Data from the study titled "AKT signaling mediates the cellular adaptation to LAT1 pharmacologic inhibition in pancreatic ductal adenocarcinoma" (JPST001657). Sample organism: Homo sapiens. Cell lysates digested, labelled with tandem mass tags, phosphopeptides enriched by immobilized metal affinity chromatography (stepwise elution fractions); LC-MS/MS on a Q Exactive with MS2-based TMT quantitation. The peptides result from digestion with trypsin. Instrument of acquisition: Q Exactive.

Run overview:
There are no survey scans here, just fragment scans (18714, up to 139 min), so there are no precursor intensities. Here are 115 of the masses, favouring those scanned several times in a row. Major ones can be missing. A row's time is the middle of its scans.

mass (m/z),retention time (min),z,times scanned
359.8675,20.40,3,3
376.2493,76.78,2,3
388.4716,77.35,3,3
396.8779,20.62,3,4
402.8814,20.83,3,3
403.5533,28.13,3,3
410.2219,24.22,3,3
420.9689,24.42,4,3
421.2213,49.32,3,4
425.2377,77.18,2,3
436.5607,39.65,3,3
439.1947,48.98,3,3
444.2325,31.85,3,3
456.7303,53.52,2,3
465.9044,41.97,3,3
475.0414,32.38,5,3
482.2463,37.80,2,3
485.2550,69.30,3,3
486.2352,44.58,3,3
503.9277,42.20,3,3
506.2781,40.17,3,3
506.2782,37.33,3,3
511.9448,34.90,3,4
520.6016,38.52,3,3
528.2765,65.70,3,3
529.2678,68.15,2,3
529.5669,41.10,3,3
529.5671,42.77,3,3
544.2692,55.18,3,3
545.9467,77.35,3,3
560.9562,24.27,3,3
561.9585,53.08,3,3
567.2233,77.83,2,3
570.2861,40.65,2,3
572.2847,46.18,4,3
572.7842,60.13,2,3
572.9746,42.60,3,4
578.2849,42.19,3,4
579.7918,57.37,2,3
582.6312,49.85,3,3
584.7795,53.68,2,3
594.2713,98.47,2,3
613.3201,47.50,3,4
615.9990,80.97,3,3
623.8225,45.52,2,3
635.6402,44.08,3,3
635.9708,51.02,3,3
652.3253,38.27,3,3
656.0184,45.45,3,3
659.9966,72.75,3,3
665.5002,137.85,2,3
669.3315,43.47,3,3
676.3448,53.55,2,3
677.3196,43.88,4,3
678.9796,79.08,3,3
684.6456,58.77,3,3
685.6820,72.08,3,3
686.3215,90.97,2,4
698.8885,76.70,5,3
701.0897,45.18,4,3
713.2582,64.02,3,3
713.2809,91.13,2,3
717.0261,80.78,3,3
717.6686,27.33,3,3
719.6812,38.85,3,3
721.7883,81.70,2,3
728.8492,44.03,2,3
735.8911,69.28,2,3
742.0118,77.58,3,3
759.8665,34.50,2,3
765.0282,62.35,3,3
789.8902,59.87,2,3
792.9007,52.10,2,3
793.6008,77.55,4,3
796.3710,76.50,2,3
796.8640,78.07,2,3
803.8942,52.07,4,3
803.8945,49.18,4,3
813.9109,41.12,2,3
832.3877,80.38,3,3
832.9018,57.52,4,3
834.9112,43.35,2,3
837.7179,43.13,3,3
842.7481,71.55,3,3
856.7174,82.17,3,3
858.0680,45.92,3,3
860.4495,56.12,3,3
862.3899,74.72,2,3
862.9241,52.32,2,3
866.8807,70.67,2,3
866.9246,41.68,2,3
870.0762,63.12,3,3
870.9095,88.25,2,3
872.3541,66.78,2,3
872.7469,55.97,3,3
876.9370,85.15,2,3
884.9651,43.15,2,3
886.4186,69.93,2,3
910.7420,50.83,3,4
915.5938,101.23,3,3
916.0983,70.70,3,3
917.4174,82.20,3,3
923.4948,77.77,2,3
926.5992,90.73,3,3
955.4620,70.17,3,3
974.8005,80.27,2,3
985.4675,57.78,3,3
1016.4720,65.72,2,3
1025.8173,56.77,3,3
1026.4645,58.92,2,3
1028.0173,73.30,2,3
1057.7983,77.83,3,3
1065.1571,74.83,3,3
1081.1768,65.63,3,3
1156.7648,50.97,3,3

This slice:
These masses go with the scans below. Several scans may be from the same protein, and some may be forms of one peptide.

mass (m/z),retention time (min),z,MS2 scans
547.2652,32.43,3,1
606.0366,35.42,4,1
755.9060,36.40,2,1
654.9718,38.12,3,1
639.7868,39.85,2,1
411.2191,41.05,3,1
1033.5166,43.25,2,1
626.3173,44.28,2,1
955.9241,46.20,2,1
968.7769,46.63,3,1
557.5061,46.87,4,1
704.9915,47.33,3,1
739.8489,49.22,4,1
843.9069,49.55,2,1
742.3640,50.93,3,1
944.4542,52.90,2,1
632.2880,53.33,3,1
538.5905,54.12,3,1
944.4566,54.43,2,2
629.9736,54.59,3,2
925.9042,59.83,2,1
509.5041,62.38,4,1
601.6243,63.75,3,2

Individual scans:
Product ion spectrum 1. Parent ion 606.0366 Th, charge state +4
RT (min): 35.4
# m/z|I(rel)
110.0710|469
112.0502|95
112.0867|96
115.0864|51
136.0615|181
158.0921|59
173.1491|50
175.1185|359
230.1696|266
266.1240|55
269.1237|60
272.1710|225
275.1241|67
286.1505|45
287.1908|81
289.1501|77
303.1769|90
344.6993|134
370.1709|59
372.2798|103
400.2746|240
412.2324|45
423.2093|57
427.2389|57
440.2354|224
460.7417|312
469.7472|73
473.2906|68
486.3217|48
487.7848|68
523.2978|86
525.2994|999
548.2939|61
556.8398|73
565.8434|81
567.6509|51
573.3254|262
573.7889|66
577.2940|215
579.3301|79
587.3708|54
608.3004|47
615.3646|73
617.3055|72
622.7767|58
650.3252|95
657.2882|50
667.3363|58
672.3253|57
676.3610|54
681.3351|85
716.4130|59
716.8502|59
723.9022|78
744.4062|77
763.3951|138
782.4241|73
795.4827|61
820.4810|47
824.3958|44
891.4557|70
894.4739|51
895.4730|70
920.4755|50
Annotated peaks:
- imm(H), 110.07
- imm(R-NH3), 112.09
- y1-NH3, 158.09
- y1, 175.12
- cleaved tag, 230.17
- y2-NH3, 286.15
- y4++, 289.15
- y2, 303.18
- b4++, 344.70
- y3-NH3, 423.21
- y3, 440.24
- b6-H3PO4++, 460.74
- b8-H3PO4++, 573.79
- y4, 577.29
- b9-H3PO4++, 617.31
- b8++, 622.78
- b9-H2O++, 657.29
- y5, 676.36
- b10-H3PO4++, 681.34
- b11-H3PO4++, 716.85
- y6, 763.40
- b13-H3PO4++, 824.40
- y7, 891.46
- b6-H3PO4, 920.48
Peptide: [TMT6plex]-TSNRYS[Phospho]PESQAQSVHHQR
Confidence: 95%
From: Nuclear receptor corepressor 1 (NCOR1, O75376)

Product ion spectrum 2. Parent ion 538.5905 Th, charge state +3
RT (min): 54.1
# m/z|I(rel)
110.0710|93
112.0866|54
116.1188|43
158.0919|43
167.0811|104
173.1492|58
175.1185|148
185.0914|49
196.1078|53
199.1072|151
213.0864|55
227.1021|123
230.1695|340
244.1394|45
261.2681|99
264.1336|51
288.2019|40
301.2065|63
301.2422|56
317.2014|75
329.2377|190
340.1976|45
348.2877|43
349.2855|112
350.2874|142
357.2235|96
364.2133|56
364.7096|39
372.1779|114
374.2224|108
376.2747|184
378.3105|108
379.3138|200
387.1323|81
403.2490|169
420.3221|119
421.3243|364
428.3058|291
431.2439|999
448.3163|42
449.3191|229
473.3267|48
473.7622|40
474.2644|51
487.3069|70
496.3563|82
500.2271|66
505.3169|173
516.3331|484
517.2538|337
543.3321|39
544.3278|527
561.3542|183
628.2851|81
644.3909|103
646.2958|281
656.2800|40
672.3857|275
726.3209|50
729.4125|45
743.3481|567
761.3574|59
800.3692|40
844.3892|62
Annotated peaks:
- imm(R-NH3), 112.09
- y1-NH3, 158.09
- y1, 175.12
- int TP, 199.11
- int PE, 227.10
- cleaved tag, 230.17
- y2-H3PO4, 244.14
- b1, 317.20
- y3-H3PO4, 357.22
- y6-H3PO4++, 372.18
- b2, 374.22
- int PEC[Carbamidomethyl], 387.13
- a3, 403.25
- b3, 431.24
- a4, 516.33
- y4-H3PO4, 517.25
- b4, 544.33
- a5, 644.39
- y5-H3PO4, 646.30
- b5, 672.39
- y6-H3PO4, 743.35
- y7-H3PO4, 844.39
Peptide: [TMT6plex]-SGGLQTPEC[Carbamidomethyl]LS[Phospho]R
Confidence: 99%
From: Forkhead box protein K1 (FOXK1, P85037)

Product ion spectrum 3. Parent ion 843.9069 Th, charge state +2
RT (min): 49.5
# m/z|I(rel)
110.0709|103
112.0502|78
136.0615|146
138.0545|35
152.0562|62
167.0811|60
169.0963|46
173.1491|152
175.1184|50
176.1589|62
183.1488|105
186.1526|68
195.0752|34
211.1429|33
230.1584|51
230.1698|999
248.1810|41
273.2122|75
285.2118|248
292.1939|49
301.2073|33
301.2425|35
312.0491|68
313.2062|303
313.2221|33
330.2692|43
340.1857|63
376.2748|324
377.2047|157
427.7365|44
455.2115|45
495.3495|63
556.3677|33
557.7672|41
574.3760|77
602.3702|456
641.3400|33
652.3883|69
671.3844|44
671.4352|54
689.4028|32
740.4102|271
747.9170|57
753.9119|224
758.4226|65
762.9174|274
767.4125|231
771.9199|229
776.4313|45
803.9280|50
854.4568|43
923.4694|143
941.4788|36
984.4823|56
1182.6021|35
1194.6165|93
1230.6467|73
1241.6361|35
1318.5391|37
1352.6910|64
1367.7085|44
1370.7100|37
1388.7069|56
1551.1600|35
Annotated peaks:
- cleaved tag, 230.17
- y1, 376.27
- b1, 377.20
- y3, 602.37
- b4-CH4SO, 652.39
- y4-H2O, 671.38
- y4, 689.40
- y5-H3PO4, 758.42
- b5-CH4SO, 767.41
Peptide: [TMT6plex]-M[Oxidation]PIEDS[Phospho]SPEK[TMT6plex]
Confidence: 60%
Alternative assignments: [TMT6plex]-M[Oxidation]PIEDSS[Phospho]PEK[TMT6plex] 40%
These differ only in where the modification sits.
From: Nuclear receptor corepressor 1 (NCOR1, O75376)

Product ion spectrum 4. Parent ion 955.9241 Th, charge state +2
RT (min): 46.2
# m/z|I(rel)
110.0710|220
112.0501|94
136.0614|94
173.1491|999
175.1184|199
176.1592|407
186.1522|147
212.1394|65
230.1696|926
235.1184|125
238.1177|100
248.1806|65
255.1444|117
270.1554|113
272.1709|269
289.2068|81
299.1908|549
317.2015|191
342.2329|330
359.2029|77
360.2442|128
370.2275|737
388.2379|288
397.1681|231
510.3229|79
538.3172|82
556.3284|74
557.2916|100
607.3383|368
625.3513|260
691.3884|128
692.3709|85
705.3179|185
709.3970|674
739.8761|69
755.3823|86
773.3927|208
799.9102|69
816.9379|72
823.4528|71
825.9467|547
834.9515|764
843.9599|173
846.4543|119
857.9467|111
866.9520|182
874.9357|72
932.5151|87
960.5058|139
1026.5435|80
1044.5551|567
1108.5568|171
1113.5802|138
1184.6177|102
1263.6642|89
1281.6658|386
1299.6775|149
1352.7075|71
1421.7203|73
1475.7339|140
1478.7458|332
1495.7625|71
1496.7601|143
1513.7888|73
Annotated peaks:
- imm(H), 110.07
- y1, 175.12
- cleaved tag, 230.17
- y2-NH3, 255.14
- y2, 272.17
- y3, 359.20
- b2-H3PO4, 370.23
- b1, 397.17
- b4-H3PO4, 538.32
- b5-H3PO4, 705.32
- y7-CH4SO, 709.40
- y7-H2O, 755.38
- y7, 773.39
- y8-CH4SO, 846.45
- y10-CH4SO, 1044.56
- y10, 1108.56
Peptide: [TMT6plex]-S[Phospho]APAS[Phospho]PTHPGLM[Oxidation]SPR
Confidence: 50%
Alternative assignments: [TMT6plex]-S[Phospho]APASPTHPGLM[Oxidation]S[Phospho]PR 30%; [TMT6plex]-S[Phospho]APASPT[Phospho]HPGLM[Oxidation]SPR 10%; [TMT6plex]-SAPAS[Phospho]PTHPGLM[Oxidation]S[Phospho]PR 5%
These differ only in where the modification sits.
From: Forkhead box protein K1 (FOXK1, P85037)

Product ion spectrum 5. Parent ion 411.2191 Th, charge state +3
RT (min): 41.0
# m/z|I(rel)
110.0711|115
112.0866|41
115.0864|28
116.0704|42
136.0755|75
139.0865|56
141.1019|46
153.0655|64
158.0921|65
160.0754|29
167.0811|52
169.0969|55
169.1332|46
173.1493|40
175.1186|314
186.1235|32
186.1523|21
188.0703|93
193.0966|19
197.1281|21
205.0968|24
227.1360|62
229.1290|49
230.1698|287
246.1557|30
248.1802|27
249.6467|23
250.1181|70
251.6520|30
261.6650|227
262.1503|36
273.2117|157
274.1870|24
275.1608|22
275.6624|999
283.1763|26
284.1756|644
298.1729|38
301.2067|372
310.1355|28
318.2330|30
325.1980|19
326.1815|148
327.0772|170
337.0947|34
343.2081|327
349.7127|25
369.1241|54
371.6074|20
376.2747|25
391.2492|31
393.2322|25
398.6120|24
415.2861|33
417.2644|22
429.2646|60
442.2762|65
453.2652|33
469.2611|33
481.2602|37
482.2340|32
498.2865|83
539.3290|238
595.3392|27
Annotated peaks:
- imm(R-NH3), 112.09
- y1-NH3, 158.09
- y1, 175.12
- y2-NH3, 229.13
- cleaved tag, 230.17
- y2, 246.16
- a1, 273.21
- b1, 301.21
- y3-H2O, 325.20
- y3-NH3, 326.18
- y3, 343.21
- b2, 429.26
- y4, 442.28
- b3-H3PO4, 498.29
- y5, 539.33
- b4-H3PO4, 595.34
Peptide: [TMT6plex]-AQS[Phospho]PPVPAR
Confidence: 99%
From: Centrosome and spindle pole-associated protein 1 (CSPP1, Q1MSJ5)

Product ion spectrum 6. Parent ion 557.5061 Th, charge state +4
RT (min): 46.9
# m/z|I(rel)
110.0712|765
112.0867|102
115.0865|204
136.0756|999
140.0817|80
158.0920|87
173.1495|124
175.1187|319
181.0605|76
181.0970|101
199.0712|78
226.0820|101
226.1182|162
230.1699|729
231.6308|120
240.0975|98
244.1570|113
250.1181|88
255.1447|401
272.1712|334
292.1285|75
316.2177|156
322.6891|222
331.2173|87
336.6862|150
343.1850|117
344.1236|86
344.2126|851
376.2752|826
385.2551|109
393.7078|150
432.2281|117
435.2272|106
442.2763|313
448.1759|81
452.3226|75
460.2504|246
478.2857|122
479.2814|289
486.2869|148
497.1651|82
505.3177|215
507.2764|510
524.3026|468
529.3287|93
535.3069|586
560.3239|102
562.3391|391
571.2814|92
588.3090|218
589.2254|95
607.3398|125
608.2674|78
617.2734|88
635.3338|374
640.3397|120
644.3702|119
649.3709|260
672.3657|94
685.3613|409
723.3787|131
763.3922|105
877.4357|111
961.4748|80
Annotated peaks:
- imm(Y), 136.08
- cleaved tag, 230.17
- y2-H2O++, 244.16
- a1, 316.22
- b1, 344.21
- y1, 376.28
- a2, 479.28
- y2, 505.32
- b2, 507.28
- y3, 562.34
- a3, 607.34
- b3, 635.33
- y4, 649.37
- b4, 763.39
- b5, 877.44
- y7-H3PO4, 961.47
Peptide: [TMT6plex]-NYQQNYQNS[Phospho]ESGEK[TMT6plex]
Confidence: 60%
Alternative assignments: [TMT6plex]-NYQQNY[Phospho]QNSESGEK[TMT6plex] 35%
These differ only in where the modification sits.
From: Y-box-binding protein 1 (YBX1, P67809)

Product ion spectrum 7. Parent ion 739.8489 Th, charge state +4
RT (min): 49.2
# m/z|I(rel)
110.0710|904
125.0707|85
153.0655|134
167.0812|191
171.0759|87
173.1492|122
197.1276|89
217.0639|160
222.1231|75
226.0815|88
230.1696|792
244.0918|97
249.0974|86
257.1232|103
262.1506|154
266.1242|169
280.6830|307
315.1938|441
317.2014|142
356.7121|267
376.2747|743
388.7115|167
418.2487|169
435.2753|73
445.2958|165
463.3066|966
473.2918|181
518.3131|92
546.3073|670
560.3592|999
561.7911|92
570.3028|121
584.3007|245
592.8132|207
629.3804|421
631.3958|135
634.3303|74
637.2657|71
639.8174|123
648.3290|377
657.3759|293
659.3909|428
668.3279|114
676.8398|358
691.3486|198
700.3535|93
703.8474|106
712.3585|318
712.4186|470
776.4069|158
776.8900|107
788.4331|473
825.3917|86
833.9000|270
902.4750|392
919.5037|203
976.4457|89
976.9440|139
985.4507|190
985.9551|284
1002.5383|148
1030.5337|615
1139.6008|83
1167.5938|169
Annotated peaks:
- imm(H), 110.07
- int EN-H2O, 226.08
- cleaved tag, 230.17
- int EN, 244.09
- int QGA, 257.12
- int QH, 266.12
- y3++, 280.68
- y4-H3PO4++, 315.19
- b1, 317.20
- y1, 376.27
- y5-H3PO4++, 388.71
- b2, 418.25
- y2-H2O, 445.30
- y2, 463.31
- a3, 518.31
- b3, 546.31
- y3, 560.36
- b8++, 584.30
- y4-H3PO4, 629.38
- a4, 631.40
- b9-NH3++, 639.82
- b9++, 648.33
- b4, 659.39
- b10-NH3++, 668.33
- b10++, 676.84
- b11-NH3++, 703.85
- b11++, 712.36
- b5, 788.43
- b13-NH3++, 825.39
- b13++, 833.90
- b6, 902.48
- b16-H2O++, 976.45
- b16-NH3++, 976.94
- b16++, 985.45
- b16++ isotope, 985.96
- a7, 1002.54
- b7, 1030.53
- a8, 1139.60
- b8, 1167.59
Peptide: [TMT6plex]-STQIENQHQGAQDTSDLM[Oxidation]S[Phospho]PSK[TMT6plex]
Confidence: 99%
From: Integrator complex subunit 10 (INTS10, Q9NVR2)

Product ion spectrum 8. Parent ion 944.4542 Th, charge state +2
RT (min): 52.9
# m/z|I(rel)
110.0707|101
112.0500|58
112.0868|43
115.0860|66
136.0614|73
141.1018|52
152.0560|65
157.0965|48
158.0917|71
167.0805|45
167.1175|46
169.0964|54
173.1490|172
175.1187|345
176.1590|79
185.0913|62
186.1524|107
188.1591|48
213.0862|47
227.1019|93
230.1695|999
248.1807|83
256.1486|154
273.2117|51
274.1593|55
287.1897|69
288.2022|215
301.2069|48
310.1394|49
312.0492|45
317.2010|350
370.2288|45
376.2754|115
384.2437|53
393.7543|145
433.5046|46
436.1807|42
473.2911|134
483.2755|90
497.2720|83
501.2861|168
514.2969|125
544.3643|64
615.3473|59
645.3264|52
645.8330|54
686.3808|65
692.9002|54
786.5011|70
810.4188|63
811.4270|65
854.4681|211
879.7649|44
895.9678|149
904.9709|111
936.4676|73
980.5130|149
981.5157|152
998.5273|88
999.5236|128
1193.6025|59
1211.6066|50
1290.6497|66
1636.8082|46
Annotated peaks:
- imm(R-NH3), 112.09
- y1-NH3, 158.09
- y1, 175.12
- cleaved tag, 230.17
- y2, 288.20
- int PPD, 310.14
- b1, 317.20
- a3, 473.29
- b3-H2O, 483.28
- y4-NH3, 497.27
- b3, 501.29
- y4, 514.30
- y5, 615.35
- y13-H3PO4++, 645.33
- y13-H3PO4++ isotope, 645.83
- y6, 686.38
- b6, 810.42
- b6 isotope, 811.43
- y8, 854.47
- b8-H3PO4, 936.47
- y10-H3PO4, 980.51
- y10-H3PO4 isotope, 981.52
Peptide: [TMT6plex]-SPSPPDGS[Phospho]PAATPEIR
Confidence: 99%
From: Myc box-dependent-interacting protein 1 (BIN1, O00499)

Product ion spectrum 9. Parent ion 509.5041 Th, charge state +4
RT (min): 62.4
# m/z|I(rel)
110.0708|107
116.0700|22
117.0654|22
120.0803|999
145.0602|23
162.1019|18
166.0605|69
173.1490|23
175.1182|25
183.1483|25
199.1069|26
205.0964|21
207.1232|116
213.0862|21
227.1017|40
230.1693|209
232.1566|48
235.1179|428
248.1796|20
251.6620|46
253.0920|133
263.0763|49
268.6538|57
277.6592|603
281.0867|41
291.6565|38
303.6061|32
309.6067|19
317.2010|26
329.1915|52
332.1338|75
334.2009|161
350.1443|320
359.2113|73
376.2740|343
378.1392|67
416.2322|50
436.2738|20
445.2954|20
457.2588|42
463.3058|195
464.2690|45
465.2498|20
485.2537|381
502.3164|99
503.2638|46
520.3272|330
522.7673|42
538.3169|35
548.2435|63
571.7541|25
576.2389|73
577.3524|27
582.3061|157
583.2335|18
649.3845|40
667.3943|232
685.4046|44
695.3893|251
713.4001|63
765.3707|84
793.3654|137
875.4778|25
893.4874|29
Annotated peaks:
- imm(H), 110.07
- int GS-CO, 117.07
- imm(F), 120.08
- int GS, 145.06
- int PE-CO, 199.11
- int FG, 205.10
- int PH-CO, 207.12
- int DP, 213.09
- int PE, 227.10
- cleaved tag, 230.17
- y2++, 232.16
- int PH, 235.12
- y3-H2O++, 251.66
- int HD, 253.09
- y4++, 334.20
- int PHD, 350.14
- b1, 359.21
- y1, 376.27
- int S[Phospho]PI, 378.14
- b2, 416.23
- y2-H2O, 445.30
- y2, 463.31
- b7-H3PO4++, 465.25
- b3-H3PO4, 485.25
- y3-H2O, 502.32
- y3, 520.33
- b8-H3PO4++, 522.77
- b8++, 571.75
- int PHDPE, 576.24
- b4-H3PO4, 582.31
- b3, 583.23
- y4-H2O, 649.38
- y4, 667.39
- b5-H3PO4, 695.39
- a5, 765.37
- b5, 793.37
- y6-H2O, 875.48
- y6, 893.49
Peptide: [TMT6plex]-EGS[Phospho]PIPHDPEFGSK[TMT6plex]
Confidence: 99%
From: Forkhead box protein K1 (FOXK1, P85037)

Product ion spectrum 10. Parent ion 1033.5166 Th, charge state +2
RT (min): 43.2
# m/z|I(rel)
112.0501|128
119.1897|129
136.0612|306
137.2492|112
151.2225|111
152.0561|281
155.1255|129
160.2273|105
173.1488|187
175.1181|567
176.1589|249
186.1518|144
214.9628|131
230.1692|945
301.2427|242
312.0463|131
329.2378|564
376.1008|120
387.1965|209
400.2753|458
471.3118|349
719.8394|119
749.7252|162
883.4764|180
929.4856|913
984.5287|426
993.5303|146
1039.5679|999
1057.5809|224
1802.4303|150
Annotated peaks:
- y1, 175.12
- cleaved tag, 230.17
- a1, 301.24
- b1, 329.24
- y3, 387.20
- b2, 400.28
- b3, 471.31
- b8, 929.49
- precursor-H3PO4++, 984.53
- y7-H3PO4, 1039.57
Peptide: [TMT6plex]-VAASGAQDPEK[TMT6plex]S[Phospho]PDR
Confidence: 90%
From: Centrosome and spindle pole-associated protein 1 (CSPP1, Q1MSJ5)

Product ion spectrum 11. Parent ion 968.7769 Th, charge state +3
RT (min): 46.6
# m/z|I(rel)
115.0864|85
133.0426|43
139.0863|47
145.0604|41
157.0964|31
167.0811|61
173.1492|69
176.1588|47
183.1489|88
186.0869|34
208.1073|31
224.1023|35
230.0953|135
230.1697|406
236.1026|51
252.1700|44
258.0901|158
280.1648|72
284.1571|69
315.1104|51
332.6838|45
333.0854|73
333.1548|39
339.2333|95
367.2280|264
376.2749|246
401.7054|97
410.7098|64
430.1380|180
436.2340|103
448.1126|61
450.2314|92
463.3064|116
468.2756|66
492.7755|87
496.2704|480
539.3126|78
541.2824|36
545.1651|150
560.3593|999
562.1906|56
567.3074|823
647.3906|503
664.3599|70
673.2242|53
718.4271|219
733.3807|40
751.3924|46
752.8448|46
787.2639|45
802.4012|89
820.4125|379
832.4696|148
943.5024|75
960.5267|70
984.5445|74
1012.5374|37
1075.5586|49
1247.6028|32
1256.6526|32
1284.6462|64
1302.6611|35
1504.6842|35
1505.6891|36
Annotated peaks:
- imm(C(cam)), 133.04
- int SG, 145.06
- int GQ, 186.09
- int PC[Carbamidomethyl]-CO, 230.10
- cleaved tag, 230.17
- int PC[Carbamidomethyl], 258.09
- b3++, 284.16
- int PC[Carbamidomethyl]G, 315.11
- b4++, 332.68
- int C[Carbamidomethyl]GD, 333.09
- a1, 339.23
- b1, 367.23
- y1, 376.27
- b6-H3PO4++, 410.71
- int PC[Carbamidomethyl]GD, 430.14
- int C[Carbamidomethyl]GDD, 448.11
- y2, 463.31
- a2, 468.28
- b2, 496.27
- a3, 539.31
- int PC[Carbamidomethyl]GDD, 545.17
- y3, 560.36
- b3, 567.31
- y4, 647.39
- b4, 664.36
- int PC[Carbamidomethyl]GDDQ, 673.22
- y5, 718.43
- b5-H2O, 733.38
- b5, 751.39
- y12++, 752.84
- b6-H3PO4, 820.41
- y6, 832.47
- y7-NH3, 943.50
- y7, 960.53
- y8, 1075.56
- y10, 1247.60
- b11-H3PO4, 1302.66
- y12, 1504.68
- y12 isotope, 1505.69
Peptide: [TMT6plex]-HEAPSS[Phospho]PISGQPC[Carbamidomethyl]GDDQNASPSK[TMT6plex]
Confidence: 98%
From: Nuclear receptor corepressor 1 (NCOR1, O75376)

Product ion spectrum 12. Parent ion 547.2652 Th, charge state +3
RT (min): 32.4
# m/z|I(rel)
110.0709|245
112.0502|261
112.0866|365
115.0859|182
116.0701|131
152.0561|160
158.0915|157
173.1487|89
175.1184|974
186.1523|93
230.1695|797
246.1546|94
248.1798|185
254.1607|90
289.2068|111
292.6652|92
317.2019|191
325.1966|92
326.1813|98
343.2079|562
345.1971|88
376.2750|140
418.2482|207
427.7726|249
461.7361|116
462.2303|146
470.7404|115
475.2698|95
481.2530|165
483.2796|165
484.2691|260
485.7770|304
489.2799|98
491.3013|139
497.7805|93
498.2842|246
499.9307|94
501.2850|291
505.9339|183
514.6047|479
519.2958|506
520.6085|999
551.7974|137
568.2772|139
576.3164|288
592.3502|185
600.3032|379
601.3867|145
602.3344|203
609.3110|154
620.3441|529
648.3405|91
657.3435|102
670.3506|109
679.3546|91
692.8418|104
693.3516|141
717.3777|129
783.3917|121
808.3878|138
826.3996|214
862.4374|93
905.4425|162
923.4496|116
Annotated peaks:
- imm(R-NH3), 112.09
- y1-NH3, 158.09
- y1, 175.12
- cleaved tag, 230.17
- y2, 246.15
- a1, 289.21
- b1, 317.20
- y3-H2O, 325.20
- y3-NH3, 326.18
- y3, 343.21
- b2, 418.25
- y8-H3PO4++, 461.74
- b7++, 485.78
- a3, 491.30
- b3-H2O, 501.29
- precursor-H3PO4+++, 514.60
- b3, 519.30
- a4, 592.35
- b9-H3PO4++, 600.30
- b4-H2O, 602.33
- b4, 620.34
Peptide: [TMT6plex]-STTTPPRC[Carbamidomethyl]S[Phospho]PAR
Confidence: 98%
From: Helicase SRCAP (SRCAP, Q6ZRS2)

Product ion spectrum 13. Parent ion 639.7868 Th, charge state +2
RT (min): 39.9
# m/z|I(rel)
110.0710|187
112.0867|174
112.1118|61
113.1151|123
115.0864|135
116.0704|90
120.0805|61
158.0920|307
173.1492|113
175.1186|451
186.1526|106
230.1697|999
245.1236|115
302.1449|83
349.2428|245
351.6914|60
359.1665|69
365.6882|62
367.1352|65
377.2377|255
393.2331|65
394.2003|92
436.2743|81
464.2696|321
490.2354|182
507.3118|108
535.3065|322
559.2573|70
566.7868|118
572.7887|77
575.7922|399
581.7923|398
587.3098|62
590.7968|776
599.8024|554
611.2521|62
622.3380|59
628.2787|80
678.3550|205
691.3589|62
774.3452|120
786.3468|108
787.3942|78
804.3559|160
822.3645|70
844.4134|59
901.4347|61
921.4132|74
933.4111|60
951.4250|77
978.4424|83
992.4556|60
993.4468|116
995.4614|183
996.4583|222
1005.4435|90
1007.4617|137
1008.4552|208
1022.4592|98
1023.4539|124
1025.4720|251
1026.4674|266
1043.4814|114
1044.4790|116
Annotated peaks:
- imm(R-NH3), 112.09
- imm(F), 120.08
- y1-NH3, 158.09
- y1, 175.12
- cleaved tag, 230.17
- y2-NH3, 245.12
- y3-NH3, 302.14
- a1, 349.24
- y4-NH3, 359.17
- b1, 377.24
- a2, 436.27
- b2, 464.27
- y6, 490.24
- a3, 507.31
- b3, 535.31
- y7-H3PO4, 559.26
- precursor-H3PO4++, 590.80
- b4, 622.34
- b5-H3PO4, 691.36
- y10-H3PO4, 804.36
Peptide: [TMT6plex]-FSASS[Phospho]GGGGSR
Confidence: 98%
From: Eukaryotic translation initiation factor 4 gamma 2 (EIF4G2, P78344)

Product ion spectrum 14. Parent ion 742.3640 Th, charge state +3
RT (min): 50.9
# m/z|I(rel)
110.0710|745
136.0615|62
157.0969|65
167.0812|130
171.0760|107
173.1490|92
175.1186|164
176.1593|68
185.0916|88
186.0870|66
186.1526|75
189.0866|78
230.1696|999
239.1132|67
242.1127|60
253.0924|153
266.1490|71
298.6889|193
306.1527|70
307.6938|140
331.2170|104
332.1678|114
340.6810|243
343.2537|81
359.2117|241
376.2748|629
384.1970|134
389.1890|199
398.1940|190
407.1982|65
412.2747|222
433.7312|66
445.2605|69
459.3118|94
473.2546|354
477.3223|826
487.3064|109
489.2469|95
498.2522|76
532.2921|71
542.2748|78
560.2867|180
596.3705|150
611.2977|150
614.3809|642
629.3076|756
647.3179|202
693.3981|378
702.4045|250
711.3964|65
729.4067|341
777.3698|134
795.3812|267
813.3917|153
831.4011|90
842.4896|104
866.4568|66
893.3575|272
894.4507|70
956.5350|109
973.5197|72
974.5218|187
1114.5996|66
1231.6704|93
Annotated peaks:
- imm(H), 110.07
- int SP-CO, 157.10
- int SP-H2O, 167.08
- int SP, 185.09
- int AN, 186.09
- cleaved tag, 230.17
- int HT, 239.11
- int DH, 253.09
- y3-H2O++, 298.69
- y3++, 307.69
- a1, 331.22
- b1, 359.21
- y1, 376.27
- a2, 445.26
- y2-H2O, 459.31
- b2, 473.25
- y2, 477.32
- a3, 532.29
- b3-H2O, 542.27
- b3, 560.29
- y3-H2O, 596.37
- y3, 614.38
- b4-H2O, 629.31
- b4, 647.32
- y4-H2O, 711.40
- y4, 729.41
- b6-H2O, 813.39
- b6, 831.40
- y5, 842.49
- y6, 956.54
- y8, 1114.60
Peptide: [TMT6plex]-ENSSPSVT[Phospho]SANLDHTK[TMT6plex]
Confidence: 40%
Alternative assignments: [TMT6plex]-ENSSPS[Phospho]VTSANLDHTK[TMT6plex] 35%; [TMT6plex]-ENSS[Phospho]PSVTSANLDHTK[TMT6plex] 20%
These differ only in where the modification sits.
From: Cyclin-K (CCNK, O75909)

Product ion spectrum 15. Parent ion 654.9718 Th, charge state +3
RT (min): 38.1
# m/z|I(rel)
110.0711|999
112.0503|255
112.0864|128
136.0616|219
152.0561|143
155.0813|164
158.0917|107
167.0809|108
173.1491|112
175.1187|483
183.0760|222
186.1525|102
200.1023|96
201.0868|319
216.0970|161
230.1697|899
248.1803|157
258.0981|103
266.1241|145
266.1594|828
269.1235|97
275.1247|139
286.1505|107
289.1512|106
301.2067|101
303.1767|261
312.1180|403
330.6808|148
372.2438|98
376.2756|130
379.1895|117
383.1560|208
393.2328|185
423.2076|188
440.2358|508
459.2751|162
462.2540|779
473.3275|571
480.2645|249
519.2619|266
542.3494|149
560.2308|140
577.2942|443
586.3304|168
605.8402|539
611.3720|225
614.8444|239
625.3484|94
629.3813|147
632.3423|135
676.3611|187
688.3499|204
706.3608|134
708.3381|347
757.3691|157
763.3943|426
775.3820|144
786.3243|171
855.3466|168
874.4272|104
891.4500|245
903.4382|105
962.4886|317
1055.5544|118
Against scan 1, the neutral mass is about 458.22 Da lighter. Recurring here: that scan's y1, y2, y3, y4, y4++, y5, y6 and y7.
Annotated peaks:
- imm(H), 110.07
- imm(R-NH3), 112.09
- y1-NH3, 158.09
- y1, 175.12
- int QA, 200.10
- int SQ, 216.10
- cleaved tag, 230.17
- int HQ, 266.12
- int HH, 275.12
- y2-NH3, 286.15
- y4++, 289.15
- y2, 303.18
- b1, 393.23
- y3-NH3, 423.21
- y3, 440.24
- b2-H3PO4, 462.25
- b2, 560.23
- y4, 577.29
- y5, 676.36
- b4-H3PO4, 688.35
- y6, 763.39
- b5-H3PO4, 775.38
- b4, 786.32
- b5-H2O, 855.35
- y7-NH3, 874.43
- y7, 891.45
- b6-H3PO4, 903.44
- y8, 962.49
Peptide: [TMT6plex]-YS[Phospho]PESQAQSVHHQR
Confidence: 98%
From: Nuclear receptor corepressor 1 (NCOR1, O75376)

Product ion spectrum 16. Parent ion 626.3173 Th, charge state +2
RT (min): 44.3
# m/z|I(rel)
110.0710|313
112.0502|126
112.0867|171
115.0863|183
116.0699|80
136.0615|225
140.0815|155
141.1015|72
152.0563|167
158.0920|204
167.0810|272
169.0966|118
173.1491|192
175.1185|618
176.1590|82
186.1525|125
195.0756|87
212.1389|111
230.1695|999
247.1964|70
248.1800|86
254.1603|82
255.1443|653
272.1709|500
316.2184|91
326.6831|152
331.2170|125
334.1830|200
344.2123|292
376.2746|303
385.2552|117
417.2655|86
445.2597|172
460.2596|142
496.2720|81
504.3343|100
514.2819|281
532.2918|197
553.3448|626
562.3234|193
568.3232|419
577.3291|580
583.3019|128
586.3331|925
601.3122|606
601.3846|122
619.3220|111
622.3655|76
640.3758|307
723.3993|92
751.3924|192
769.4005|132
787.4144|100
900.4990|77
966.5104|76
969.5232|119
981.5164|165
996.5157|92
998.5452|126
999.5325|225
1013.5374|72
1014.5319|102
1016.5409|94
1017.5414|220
Annotated peaks:
- imm(R-NH3), 112.09
- y1-NH3, 158.09
- y1, 175.12
- cleaved tag, 230.17
- y2-H2O, 254.16
- y2-NH3, 255.14
- y2, 272.17
- a1, 316.22
- b1, 344.21
- y3, 385.26
- a2, 417.27
- b2, 445.26
- b3-H2O, 514.28
- b3, 532.29
- y5, 553.34
- precursor-H3PO4++, 577.33
- b4-H3PO4, 601.31
- y6-H3PO4, 622.37
- b6-H3PO4, 769.40
Peptide: [TMT6plex]-NTSS[Phospho]PALPR
Confidence: 85%
Alternative assignments: [TMT6plex]-NTS[Phospho]SPALPR 15%
These differ only in where the modification sits.
From: GAS2-like protein 3 (GAS2L3, Q86XJ1)

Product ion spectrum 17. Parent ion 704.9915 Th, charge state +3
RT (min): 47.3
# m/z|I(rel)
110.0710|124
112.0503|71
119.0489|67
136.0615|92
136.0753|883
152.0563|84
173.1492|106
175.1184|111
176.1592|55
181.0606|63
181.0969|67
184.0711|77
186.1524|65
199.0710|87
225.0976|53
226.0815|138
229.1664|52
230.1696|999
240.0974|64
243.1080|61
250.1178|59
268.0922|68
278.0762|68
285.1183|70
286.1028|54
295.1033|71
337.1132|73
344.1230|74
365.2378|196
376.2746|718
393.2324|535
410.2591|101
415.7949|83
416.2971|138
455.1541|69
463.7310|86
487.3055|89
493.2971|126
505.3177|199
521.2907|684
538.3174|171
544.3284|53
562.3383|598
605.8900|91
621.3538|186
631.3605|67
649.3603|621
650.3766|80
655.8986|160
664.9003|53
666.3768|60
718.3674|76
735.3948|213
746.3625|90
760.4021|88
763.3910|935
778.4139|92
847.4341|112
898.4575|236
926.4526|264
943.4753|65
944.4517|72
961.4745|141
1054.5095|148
Annotated peaks:
- imm(Y), 136.08
- cleaved tag, 230.17
- int QN, 243.11
- a1, 365.24
- y1, 376.27
- b1, 393.23
- y2-H2O, 487.31
- a2, 493.30
- y2, 505.32
- b2, 521.29
- y3-H2O, 544.33
- y3, 562.34
- a3, 621.35
- y4-H2O, 631.36
- a4, 735.39
- b4-NH3, 746.36
- y5-H2O, 760.40
- b4, 763.39
- y5, 778.41
- y6-H3PO4, 847.43
- a5, 898.46
- b5, 926.45
- y7-H3PO4, 961.47
- b6, 1054.51
Peptide: [TMT6plex]-YQQNYQNS[Phospho]ESGEK[TMT6plex]
Confidence: 75%
Alternative assignments: [TMT6plex]-YQQNYQNSES[Phospho]GEK[TMT6plex] 25%
These differ only in where the modification sits.
From: Y-box-binding protein 1 (YBX1, P67809)

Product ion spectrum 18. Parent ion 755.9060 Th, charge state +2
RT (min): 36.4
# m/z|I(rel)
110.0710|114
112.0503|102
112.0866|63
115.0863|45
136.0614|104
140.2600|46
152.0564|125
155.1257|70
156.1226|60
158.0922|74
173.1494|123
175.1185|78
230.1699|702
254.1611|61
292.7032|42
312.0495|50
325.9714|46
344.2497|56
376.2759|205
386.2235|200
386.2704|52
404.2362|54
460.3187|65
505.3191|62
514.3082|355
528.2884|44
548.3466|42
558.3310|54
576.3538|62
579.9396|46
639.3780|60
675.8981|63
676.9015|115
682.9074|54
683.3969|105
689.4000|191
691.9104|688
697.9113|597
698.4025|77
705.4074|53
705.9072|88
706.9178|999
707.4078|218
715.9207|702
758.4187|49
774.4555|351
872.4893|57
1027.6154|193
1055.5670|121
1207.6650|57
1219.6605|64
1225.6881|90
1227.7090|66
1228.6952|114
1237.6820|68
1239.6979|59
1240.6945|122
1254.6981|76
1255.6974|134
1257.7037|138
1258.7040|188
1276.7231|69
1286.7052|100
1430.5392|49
Annotated peaks:
- imm(R-NH3), 112.09
- cleaved tag, 230.17
- y1, 376.28
- b2-H3PO4, 386.22
- y2, 505.32
- y7++, 514.31
- y3, 576.35
- b4-H3PO4, 639.38
- precursor-H3PO4++, 706.92
- y5, 774.46
- y7, 1027.62
Peptide: [TMT6plex]-SS[Phospho]PRPTAEK[TMT6plex]
Confidence: 98%
From: AF4/FMR2 family member 4 (AFF4, Q9UHB7)

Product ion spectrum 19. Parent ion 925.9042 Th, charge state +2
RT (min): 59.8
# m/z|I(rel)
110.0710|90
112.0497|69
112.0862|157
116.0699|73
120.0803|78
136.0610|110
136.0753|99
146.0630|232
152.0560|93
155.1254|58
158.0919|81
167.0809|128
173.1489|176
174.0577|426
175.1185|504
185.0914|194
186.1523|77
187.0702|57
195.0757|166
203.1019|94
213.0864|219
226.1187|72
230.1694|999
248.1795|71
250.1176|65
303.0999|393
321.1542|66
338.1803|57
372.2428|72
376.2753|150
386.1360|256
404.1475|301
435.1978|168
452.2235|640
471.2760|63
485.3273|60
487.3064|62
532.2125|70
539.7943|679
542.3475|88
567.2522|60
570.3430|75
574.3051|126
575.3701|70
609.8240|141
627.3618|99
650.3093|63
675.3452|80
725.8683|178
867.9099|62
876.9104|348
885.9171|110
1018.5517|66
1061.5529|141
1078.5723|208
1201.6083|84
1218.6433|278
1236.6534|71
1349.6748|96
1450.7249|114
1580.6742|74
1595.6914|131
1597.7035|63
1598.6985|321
Annotated peaks:
- imm(R-NH3), 112.09
- imm(Y), 136.08
- a1, 146.06
- y1-NH3, 158.09
- b1, 174.06
- y1, 175.12
- cleaved tag, 230.17
- b2, 303.10
- y2-NH3, 321.15
- y2, 338.18
- b3-H2O, 386.14
- b3, 404.15
- y3-NH3, 435.20
- y3, 452.22
- y7++, 539.79
- y4, 567.25
- y8-H3PO4++, 574.31
- y9-H3PO4++, 609.82
- int PGK[TMT6plex]D, 627.36
- y10-H3PO4++, 675.35
- y11-H3PO4++, 725.87
- precursor-H3PO4++, 876.91
- y7-NH3, 1061.55
- y7, 1078.57
- y9-H3PO4, 1218.64
- y10-H3PO4, 1349.67
- y11-H3PO4, 1450.72
Peptide: [Acetyl]-METMAS[Phospho]PGK[TMT6plex]DNYR
Confidence: 99%
From: Importin subunit alpha-7 (KPNA6, O60684)

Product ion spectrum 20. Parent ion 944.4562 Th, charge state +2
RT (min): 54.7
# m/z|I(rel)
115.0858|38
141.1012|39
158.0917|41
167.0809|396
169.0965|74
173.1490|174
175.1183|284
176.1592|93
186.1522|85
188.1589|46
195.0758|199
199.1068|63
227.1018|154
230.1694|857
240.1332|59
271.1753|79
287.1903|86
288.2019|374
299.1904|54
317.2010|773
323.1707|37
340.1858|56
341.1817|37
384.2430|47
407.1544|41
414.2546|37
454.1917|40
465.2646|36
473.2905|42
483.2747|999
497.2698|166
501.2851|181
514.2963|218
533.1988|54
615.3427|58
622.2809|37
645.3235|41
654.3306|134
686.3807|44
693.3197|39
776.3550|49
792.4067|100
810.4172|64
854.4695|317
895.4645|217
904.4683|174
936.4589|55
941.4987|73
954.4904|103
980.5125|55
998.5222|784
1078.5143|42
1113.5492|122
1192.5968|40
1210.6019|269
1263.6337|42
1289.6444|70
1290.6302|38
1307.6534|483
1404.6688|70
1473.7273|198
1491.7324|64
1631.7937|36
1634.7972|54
Same precursor as scan 8, but 2 min later. A modification may sit on another residue here, which would move the fragments between the two sites. The peaks in common include scan 8's b1, y1, y2, y4, y5, y6 and y8.
Annotated peaks:
- int PA-CO, 141.10
- y1-NH3, 158.09
- int PA, 169.10
- y1, 175.12
- int TP, 199.11
- int PE, 227.10
- cleaved tag, 230.17
- int PAA, 240.13
- y2-NH3, 271.18
- y2, 288.20
- b1, 317.20
- int PEI, 340.19
- int PAAT, 341.18
- b2, 414.25
- int PPDGS, 454.19
- b3-H3PO4, 483.27
- y4-NH3, 497.27
- y4, 514.30
- y5, 615.34
- y13-H2O++, 645.32
- y13++, 654.33
- y6, 686.38
- b6-H3PO4, 792.41
- y8, 854.47
- precursor-H3PO4++, 895.46
- b8-H3PO4, 936.46
- y9, 941.50
- y10-H2O, 980.51
- y10, 998.52
- y11, 1113.55
- y12-H2O, 1192.60
- y12, 1210.60
- y13-H2O, 1289.64
- y13-NH3, 1290.63
- y13, 1307.65
- y15-H3PO4, 1473.73
Peptide: [TMT6plex]-SPS[Phospho]PPDGSPAATPEIR
Confidence: 99%
From: Myc box-dependent-interacting protein 1 (BIN1, O00499)

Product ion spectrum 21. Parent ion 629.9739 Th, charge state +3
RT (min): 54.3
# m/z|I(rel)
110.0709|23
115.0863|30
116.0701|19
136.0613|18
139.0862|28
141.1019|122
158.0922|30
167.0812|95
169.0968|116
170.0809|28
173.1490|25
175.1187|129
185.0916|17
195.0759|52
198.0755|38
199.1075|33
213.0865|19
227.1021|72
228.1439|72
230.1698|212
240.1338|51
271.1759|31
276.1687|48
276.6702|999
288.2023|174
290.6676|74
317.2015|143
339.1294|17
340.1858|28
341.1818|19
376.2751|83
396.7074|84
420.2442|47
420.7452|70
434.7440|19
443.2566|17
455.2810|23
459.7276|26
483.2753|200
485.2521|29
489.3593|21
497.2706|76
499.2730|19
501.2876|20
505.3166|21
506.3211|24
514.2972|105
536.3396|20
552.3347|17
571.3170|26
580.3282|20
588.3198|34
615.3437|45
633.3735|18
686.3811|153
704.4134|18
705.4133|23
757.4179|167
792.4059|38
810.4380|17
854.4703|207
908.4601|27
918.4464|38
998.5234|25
Same neutral mass as scan 20, in a different charge state and at about the same time. Shared peaks include that scan's b1, y1, y2, y4, y5, y6, y8 and y10.
Annotated peaks:
- y1-NH3, 158.09
- y1, 175.12
- cleaved tag, 230.17
- int PAA, 240.13
- y2-NH3, 271.18
- y2, 288.20
- b1, 317.20
- int PEI, 340.19
- int PAAT, 341.18
- b3-H3PO4, 483.28
- y4-NH3, 497.27
- y4, 514.30
- b4-H3PO4, 580.33
- y5, 615.34
- y6, 686.38
- y7, 757.42
- b6-H3PO4, 792.41
- y8, 854.47
- y10, 998.52
Peptide: [TMT6plex]-SPS[Phospho]PPDGSPAATPEIR
Confidence: 98%
From: Myc box-dependent-interacting protein 1 (BIN1, O00499)

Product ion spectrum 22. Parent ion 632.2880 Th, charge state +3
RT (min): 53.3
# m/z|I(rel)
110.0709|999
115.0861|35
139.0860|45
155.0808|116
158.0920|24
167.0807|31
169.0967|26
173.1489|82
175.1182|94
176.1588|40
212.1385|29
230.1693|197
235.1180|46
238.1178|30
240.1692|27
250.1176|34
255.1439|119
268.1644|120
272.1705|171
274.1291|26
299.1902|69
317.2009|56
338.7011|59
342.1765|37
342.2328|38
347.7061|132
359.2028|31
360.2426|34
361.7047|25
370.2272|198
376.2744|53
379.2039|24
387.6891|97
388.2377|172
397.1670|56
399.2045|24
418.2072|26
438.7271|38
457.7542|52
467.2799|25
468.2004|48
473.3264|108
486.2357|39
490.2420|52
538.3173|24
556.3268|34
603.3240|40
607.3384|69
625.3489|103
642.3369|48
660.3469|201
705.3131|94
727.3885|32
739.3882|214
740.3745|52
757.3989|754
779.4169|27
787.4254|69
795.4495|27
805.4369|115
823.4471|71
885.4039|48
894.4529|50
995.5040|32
Annotated peaks:
- imm(H), 110.07
- int PG, 155.08
- y1-NH3, 158.09
- int AP, 169.10
- y1, 175.12
- cleaved tag, 230.17
- int HP, 235.12
- y2-NH3, 255.14
- int PGL, 268.16
- y2, 272.17
- b1, 317.20
- y3-NH3, 342.18
- y3, 359.20
- a2, 360.24
- b2-H2O, 370.23
- y7++, 379.20
- b2, 388.24
- int PGLM, 399.20
- y8-H2O++, 438.73
- b3-H2O, 467.28
- int PGLMS, 486.24
- y4, 490.24
- b4-H2O, 538.32
- b4, 556.33
- y5, 603.32
- b5-H3PO4, 625.35
- y6-H2O, 642.34
- y6, 660.35
- b5-H2O, 705.31
- y7-H2O, 739.39
- y7-NH3, 740.37
- y7, 757.40
- y8, 894.45
Peptide: [TMT6plex]-SAPAS[Phospho]PT[Phospho]HPGLMSPR
Confidence: 55%
Alternative assignments: [TMT6plex]-S[Phospho]APAS[Phospho]PTHPGLMSPR 20%; [TMT6plex]-S[Phospho]APASPT[Phospho]HPGLMSPR 20%
These differ only in where the modification sits.
From: Forkhead box protein K1 (FOXK1, P85037)

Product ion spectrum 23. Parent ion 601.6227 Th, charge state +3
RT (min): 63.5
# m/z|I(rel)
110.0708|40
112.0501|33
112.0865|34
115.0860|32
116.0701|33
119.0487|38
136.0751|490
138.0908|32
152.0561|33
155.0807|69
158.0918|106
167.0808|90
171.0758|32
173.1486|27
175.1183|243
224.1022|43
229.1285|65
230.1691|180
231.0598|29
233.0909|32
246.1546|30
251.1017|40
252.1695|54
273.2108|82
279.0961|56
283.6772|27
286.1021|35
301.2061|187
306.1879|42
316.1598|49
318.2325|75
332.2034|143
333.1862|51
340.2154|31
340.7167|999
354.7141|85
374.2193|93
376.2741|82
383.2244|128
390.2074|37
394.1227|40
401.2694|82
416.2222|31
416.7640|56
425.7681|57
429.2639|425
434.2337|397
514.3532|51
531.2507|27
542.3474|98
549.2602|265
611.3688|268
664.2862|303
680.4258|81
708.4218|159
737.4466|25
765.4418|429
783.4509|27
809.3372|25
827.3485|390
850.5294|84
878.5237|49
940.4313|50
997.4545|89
Annotated peaks:
- imm(R-NH3), 112.09
- imm(Y), 136.08
- int PG, 155.08
- y1-NH3, 158.09
- y1, 175.12
- y2-NH3, 229.13
- cleaved tag, 230.17
- int DD, 231.06
- y2, 246.15
- int YD-CO, 251.10
- a1, 273.21
- int YD, 279.10
- b1, 301.21
- y3-NH3, 316.16
- y3, 333.19
- int YDD, 394.12
- a2, 401.27
- y4-H2O, 416.22
- b2, 429.26
- y4, 434.23
- a3, 514.35
- y5-H2O, 531.25
- b3, 542.35
- y5, 549.26
- b4-H3PO4, 611.37
- y6, 664.29
- b5-H3PO4, 708.42
- b6-H3PO4, 765.44
- y7-H2O, 809.34
- y7, 827.35
- b7-H3PO4, 878.52
- y8, 940.43
- y9, 997.45
Peptide: [TMT6plex]-AQLS[Phospho]PGIYDDTSAR
Confidence: 99%
From: Nuclear receptor corepressor 1 (NCOR1, O75376)

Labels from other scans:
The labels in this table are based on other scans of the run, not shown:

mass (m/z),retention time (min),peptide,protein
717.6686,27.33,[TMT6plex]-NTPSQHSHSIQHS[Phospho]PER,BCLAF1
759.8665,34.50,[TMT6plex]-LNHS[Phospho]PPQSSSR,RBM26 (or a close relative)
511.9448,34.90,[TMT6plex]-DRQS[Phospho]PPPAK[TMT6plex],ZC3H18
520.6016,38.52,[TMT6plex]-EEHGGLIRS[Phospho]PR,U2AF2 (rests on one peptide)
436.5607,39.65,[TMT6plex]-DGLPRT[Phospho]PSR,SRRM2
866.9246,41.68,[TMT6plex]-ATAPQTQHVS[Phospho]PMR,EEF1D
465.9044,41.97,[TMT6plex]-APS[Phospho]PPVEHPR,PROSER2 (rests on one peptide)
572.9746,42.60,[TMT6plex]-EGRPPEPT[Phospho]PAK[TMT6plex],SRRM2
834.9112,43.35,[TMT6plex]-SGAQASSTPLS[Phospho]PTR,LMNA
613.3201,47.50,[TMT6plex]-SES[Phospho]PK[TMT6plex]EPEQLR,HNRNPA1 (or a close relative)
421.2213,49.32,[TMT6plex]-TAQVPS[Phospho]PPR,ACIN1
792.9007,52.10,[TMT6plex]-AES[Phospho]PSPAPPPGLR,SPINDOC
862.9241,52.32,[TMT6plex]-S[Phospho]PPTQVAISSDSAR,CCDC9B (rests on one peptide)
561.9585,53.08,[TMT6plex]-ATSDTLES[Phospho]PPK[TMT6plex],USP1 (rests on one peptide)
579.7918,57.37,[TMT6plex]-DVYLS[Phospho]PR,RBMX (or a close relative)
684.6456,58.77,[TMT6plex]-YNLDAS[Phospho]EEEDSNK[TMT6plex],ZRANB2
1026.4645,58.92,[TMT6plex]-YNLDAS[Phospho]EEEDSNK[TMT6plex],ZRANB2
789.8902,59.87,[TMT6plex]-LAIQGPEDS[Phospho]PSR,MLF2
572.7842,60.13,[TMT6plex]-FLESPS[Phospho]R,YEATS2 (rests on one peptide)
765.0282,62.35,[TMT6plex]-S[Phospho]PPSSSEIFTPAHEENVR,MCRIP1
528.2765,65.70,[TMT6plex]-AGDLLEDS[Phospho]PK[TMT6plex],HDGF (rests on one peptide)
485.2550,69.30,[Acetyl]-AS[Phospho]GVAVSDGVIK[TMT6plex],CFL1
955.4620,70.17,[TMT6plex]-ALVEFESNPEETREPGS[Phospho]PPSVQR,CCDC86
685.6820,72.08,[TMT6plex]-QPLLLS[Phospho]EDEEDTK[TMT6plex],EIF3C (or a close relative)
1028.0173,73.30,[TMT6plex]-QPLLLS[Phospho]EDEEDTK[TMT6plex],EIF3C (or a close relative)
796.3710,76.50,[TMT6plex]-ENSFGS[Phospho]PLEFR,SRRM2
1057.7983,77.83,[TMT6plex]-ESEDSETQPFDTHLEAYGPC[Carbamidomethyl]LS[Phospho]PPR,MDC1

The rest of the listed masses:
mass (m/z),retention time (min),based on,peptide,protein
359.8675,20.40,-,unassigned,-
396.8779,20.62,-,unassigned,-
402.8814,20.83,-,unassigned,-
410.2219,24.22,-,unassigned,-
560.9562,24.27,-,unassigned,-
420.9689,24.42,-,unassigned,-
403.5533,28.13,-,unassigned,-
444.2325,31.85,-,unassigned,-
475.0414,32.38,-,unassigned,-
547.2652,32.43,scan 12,[TMT6plex]-STTTPPRC[Carbamidomethyl]S[Phospho]PAR,SRCAP
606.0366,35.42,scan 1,[TMT6plex]-TSNRYS[Phospho]PESQAQSVHHQR,NCOR1
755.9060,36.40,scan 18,[TMT6plex]-SS[Phospho]PRPTAEK[TMT6plex],AFF4
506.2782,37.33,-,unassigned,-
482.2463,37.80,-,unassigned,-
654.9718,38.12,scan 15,[TMT6plex]-YS[Phospho]PESQAQSVHHQR,NCOR1
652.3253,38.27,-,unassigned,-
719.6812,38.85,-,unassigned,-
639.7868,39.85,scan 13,[TMT6plex]-FSASS[Phospho]GGGGSR,EIF4G2
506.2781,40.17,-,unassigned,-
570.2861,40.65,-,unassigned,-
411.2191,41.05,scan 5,[TMT6plex]-AQS[Phospho]PPVPAR,CSPP1
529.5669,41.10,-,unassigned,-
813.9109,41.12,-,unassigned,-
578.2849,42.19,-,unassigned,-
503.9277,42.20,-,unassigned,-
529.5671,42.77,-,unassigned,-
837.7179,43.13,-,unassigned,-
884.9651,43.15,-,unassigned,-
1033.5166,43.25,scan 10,[TMT6plex]-VAASGAQDPEK[TMT6plex]S[Phospho]PDR,CSPP1
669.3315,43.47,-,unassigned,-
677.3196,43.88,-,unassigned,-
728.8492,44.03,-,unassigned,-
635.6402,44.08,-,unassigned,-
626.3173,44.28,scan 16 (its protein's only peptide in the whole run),[TMT6plex]-NTSS[Phospho]PALPR (site uncertain),GAS2L3 (rests on one peptide)
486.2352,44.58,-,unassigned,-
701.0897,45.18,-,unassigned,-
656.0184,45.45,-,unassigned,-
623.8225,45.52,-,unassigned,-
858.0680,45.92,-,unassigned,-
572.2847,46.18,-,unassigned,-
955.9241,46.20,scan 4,[TMT6plex]-S[Phospho]APAS[Phospho]PTHPGLM[Oxidation]SPR (site uncertain),FOXK1
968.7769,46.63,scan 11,[TMT6plex]-HEAPSS[Phospho]PISGQPC[Carbamidomethyl]GDDQNASPSK[TMT6plex],NCOR1
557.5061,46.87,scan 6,[TMT6plex]-NYQQNYQNS[Phospho]ESGEK[TMT6plex] (site uncertain),YBX1
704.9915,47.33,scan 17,[TMT6plex]-YQQNYQNS[Phospho]ESGEK[TMT6plex] (site uncertain),YBX1
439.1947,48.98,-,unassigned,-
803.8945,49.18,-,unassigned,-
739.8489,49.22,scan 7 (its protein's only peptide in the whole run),[TMT6plex]-STQIENQHQGAQDTSDLM[Oxidation]S[Phospho]PSK[TMT6plex],INTS10 (rests on one peptide)
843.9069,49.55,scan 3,[TMT6plex]-M[Oxidation]PIEDS[Phospho]SPEK[TMT6plex] (site uncertain),NCOR1
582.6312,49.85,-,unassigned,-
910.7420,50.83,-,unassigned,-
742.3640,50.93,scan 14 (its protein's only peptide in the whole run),[TMT6plex]-ENSSPSVT[Phospho]SANLDHTK[TMT6plex] (site uncertain),CCNK (rests on one peptide)
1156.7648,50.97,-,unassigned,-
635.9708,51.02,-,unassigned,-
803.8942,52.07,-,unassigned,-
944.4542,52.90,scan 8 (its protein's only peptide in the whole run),[TMT6plex]-SPSPPDGS[Phospho]PAATPEIR,BIN1 (rests on one peptide)
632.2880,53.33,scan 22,[TMT6plex]-SAPAS[Phospho]PT[Phospho]HPGLMSPR (site uncertain),FOXK1
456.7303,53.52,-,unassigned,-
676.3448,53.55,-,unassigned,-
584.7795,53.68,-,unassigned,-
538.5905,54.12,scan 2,[TMT6plex]-SGGLQTPEC[Carbamidomethyl]LS[Phospho]R,FOXK1
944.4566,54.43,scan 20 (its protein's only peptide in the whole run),[TMT6plex]-SPS[Phospho]PPDGSPAATPEIR,BIN1 (rests on one peptide)
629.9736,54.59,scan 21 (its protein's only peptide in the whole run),[TMT6plex]-SPS[Phospho]PPDGSPAATPEIR,BIN1 (rests on one peptide)
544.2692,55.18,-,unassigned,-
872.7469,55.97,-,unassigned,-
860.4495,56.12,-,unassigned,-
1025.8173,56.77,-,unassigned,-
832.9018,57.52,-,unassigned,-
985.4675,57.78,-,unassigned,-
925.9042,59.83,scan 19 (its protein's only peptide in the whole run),[Acetyl]-METMAS[Phospho]PGK[TMT6plex]DNYR,KPNA6 (rests on one peptide)
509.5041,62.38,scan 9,[TMT6plex]-EGS[Phospho]PIPHDPEFGSK[TMT6plex],FOXK1
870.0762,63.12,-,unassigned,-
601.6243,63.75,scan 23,[TMT6plex]-AQLS[Phospho]PGIYDDTSAR,NCOR1
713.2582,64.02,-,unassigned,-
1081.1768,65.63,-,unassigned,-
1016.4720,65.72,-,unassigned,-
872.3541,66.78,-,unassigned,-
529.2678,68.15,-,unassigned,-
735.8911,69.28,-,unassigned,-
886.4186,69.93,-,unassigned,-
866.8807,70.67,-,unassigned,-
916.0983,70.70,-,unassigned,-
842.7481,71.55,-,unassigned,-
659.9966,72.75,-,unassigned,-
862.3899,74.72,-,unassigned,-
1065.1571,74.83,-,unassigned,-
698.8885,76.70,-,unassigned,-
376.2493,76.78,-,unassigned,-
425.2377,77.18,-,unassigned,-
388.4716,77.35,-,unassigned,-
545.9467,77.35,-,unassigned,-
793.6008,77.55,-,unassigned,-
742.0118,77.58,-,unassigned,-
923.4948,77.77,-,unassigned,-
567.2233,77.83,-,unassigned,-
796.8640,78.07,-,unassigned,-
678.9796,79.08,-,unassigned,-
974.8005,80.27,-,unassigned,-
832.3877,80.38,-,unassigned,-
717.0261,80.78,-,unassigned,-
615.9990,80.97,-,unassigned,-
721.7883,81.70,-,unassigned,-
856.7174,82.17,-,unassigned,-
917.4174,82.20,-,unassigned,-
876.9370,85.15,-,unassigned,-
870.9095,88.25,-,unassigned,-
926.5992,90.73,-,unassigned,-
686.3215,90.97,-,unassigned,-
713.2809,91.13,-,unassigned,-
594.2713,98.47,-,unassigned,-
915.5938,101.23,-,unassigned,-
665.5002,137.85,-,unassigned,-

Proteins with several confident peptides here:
- Scans 1, 3, 11, 15 and 23: 5 peptides of Nuclear receptor corepressor 1 (NCOR1, O75376). These scans cover residues 153-175, 1190-1199, 1469-1482 and 2097-2114 of its 2440 residues.
- Scans 2, 4, 9 and 22: 3 peptides of Forkhead box protein K1 (FOXK1, P85037). These scans cover residues 416-456 of its 733 residues.
- Scans 5 and 10: 2 peptides of Centrosome and spindle pole-associated protein 1 (CSPP1, Q1MSJ5). These scans cover residues 448-462 and 918-926 of its 1256 residues.
- Scans 6 and 17: 2 peptides of Y-box-binding protein 1 (YBX1, P67809). These scans cover residues 157-170 of its 324 residues.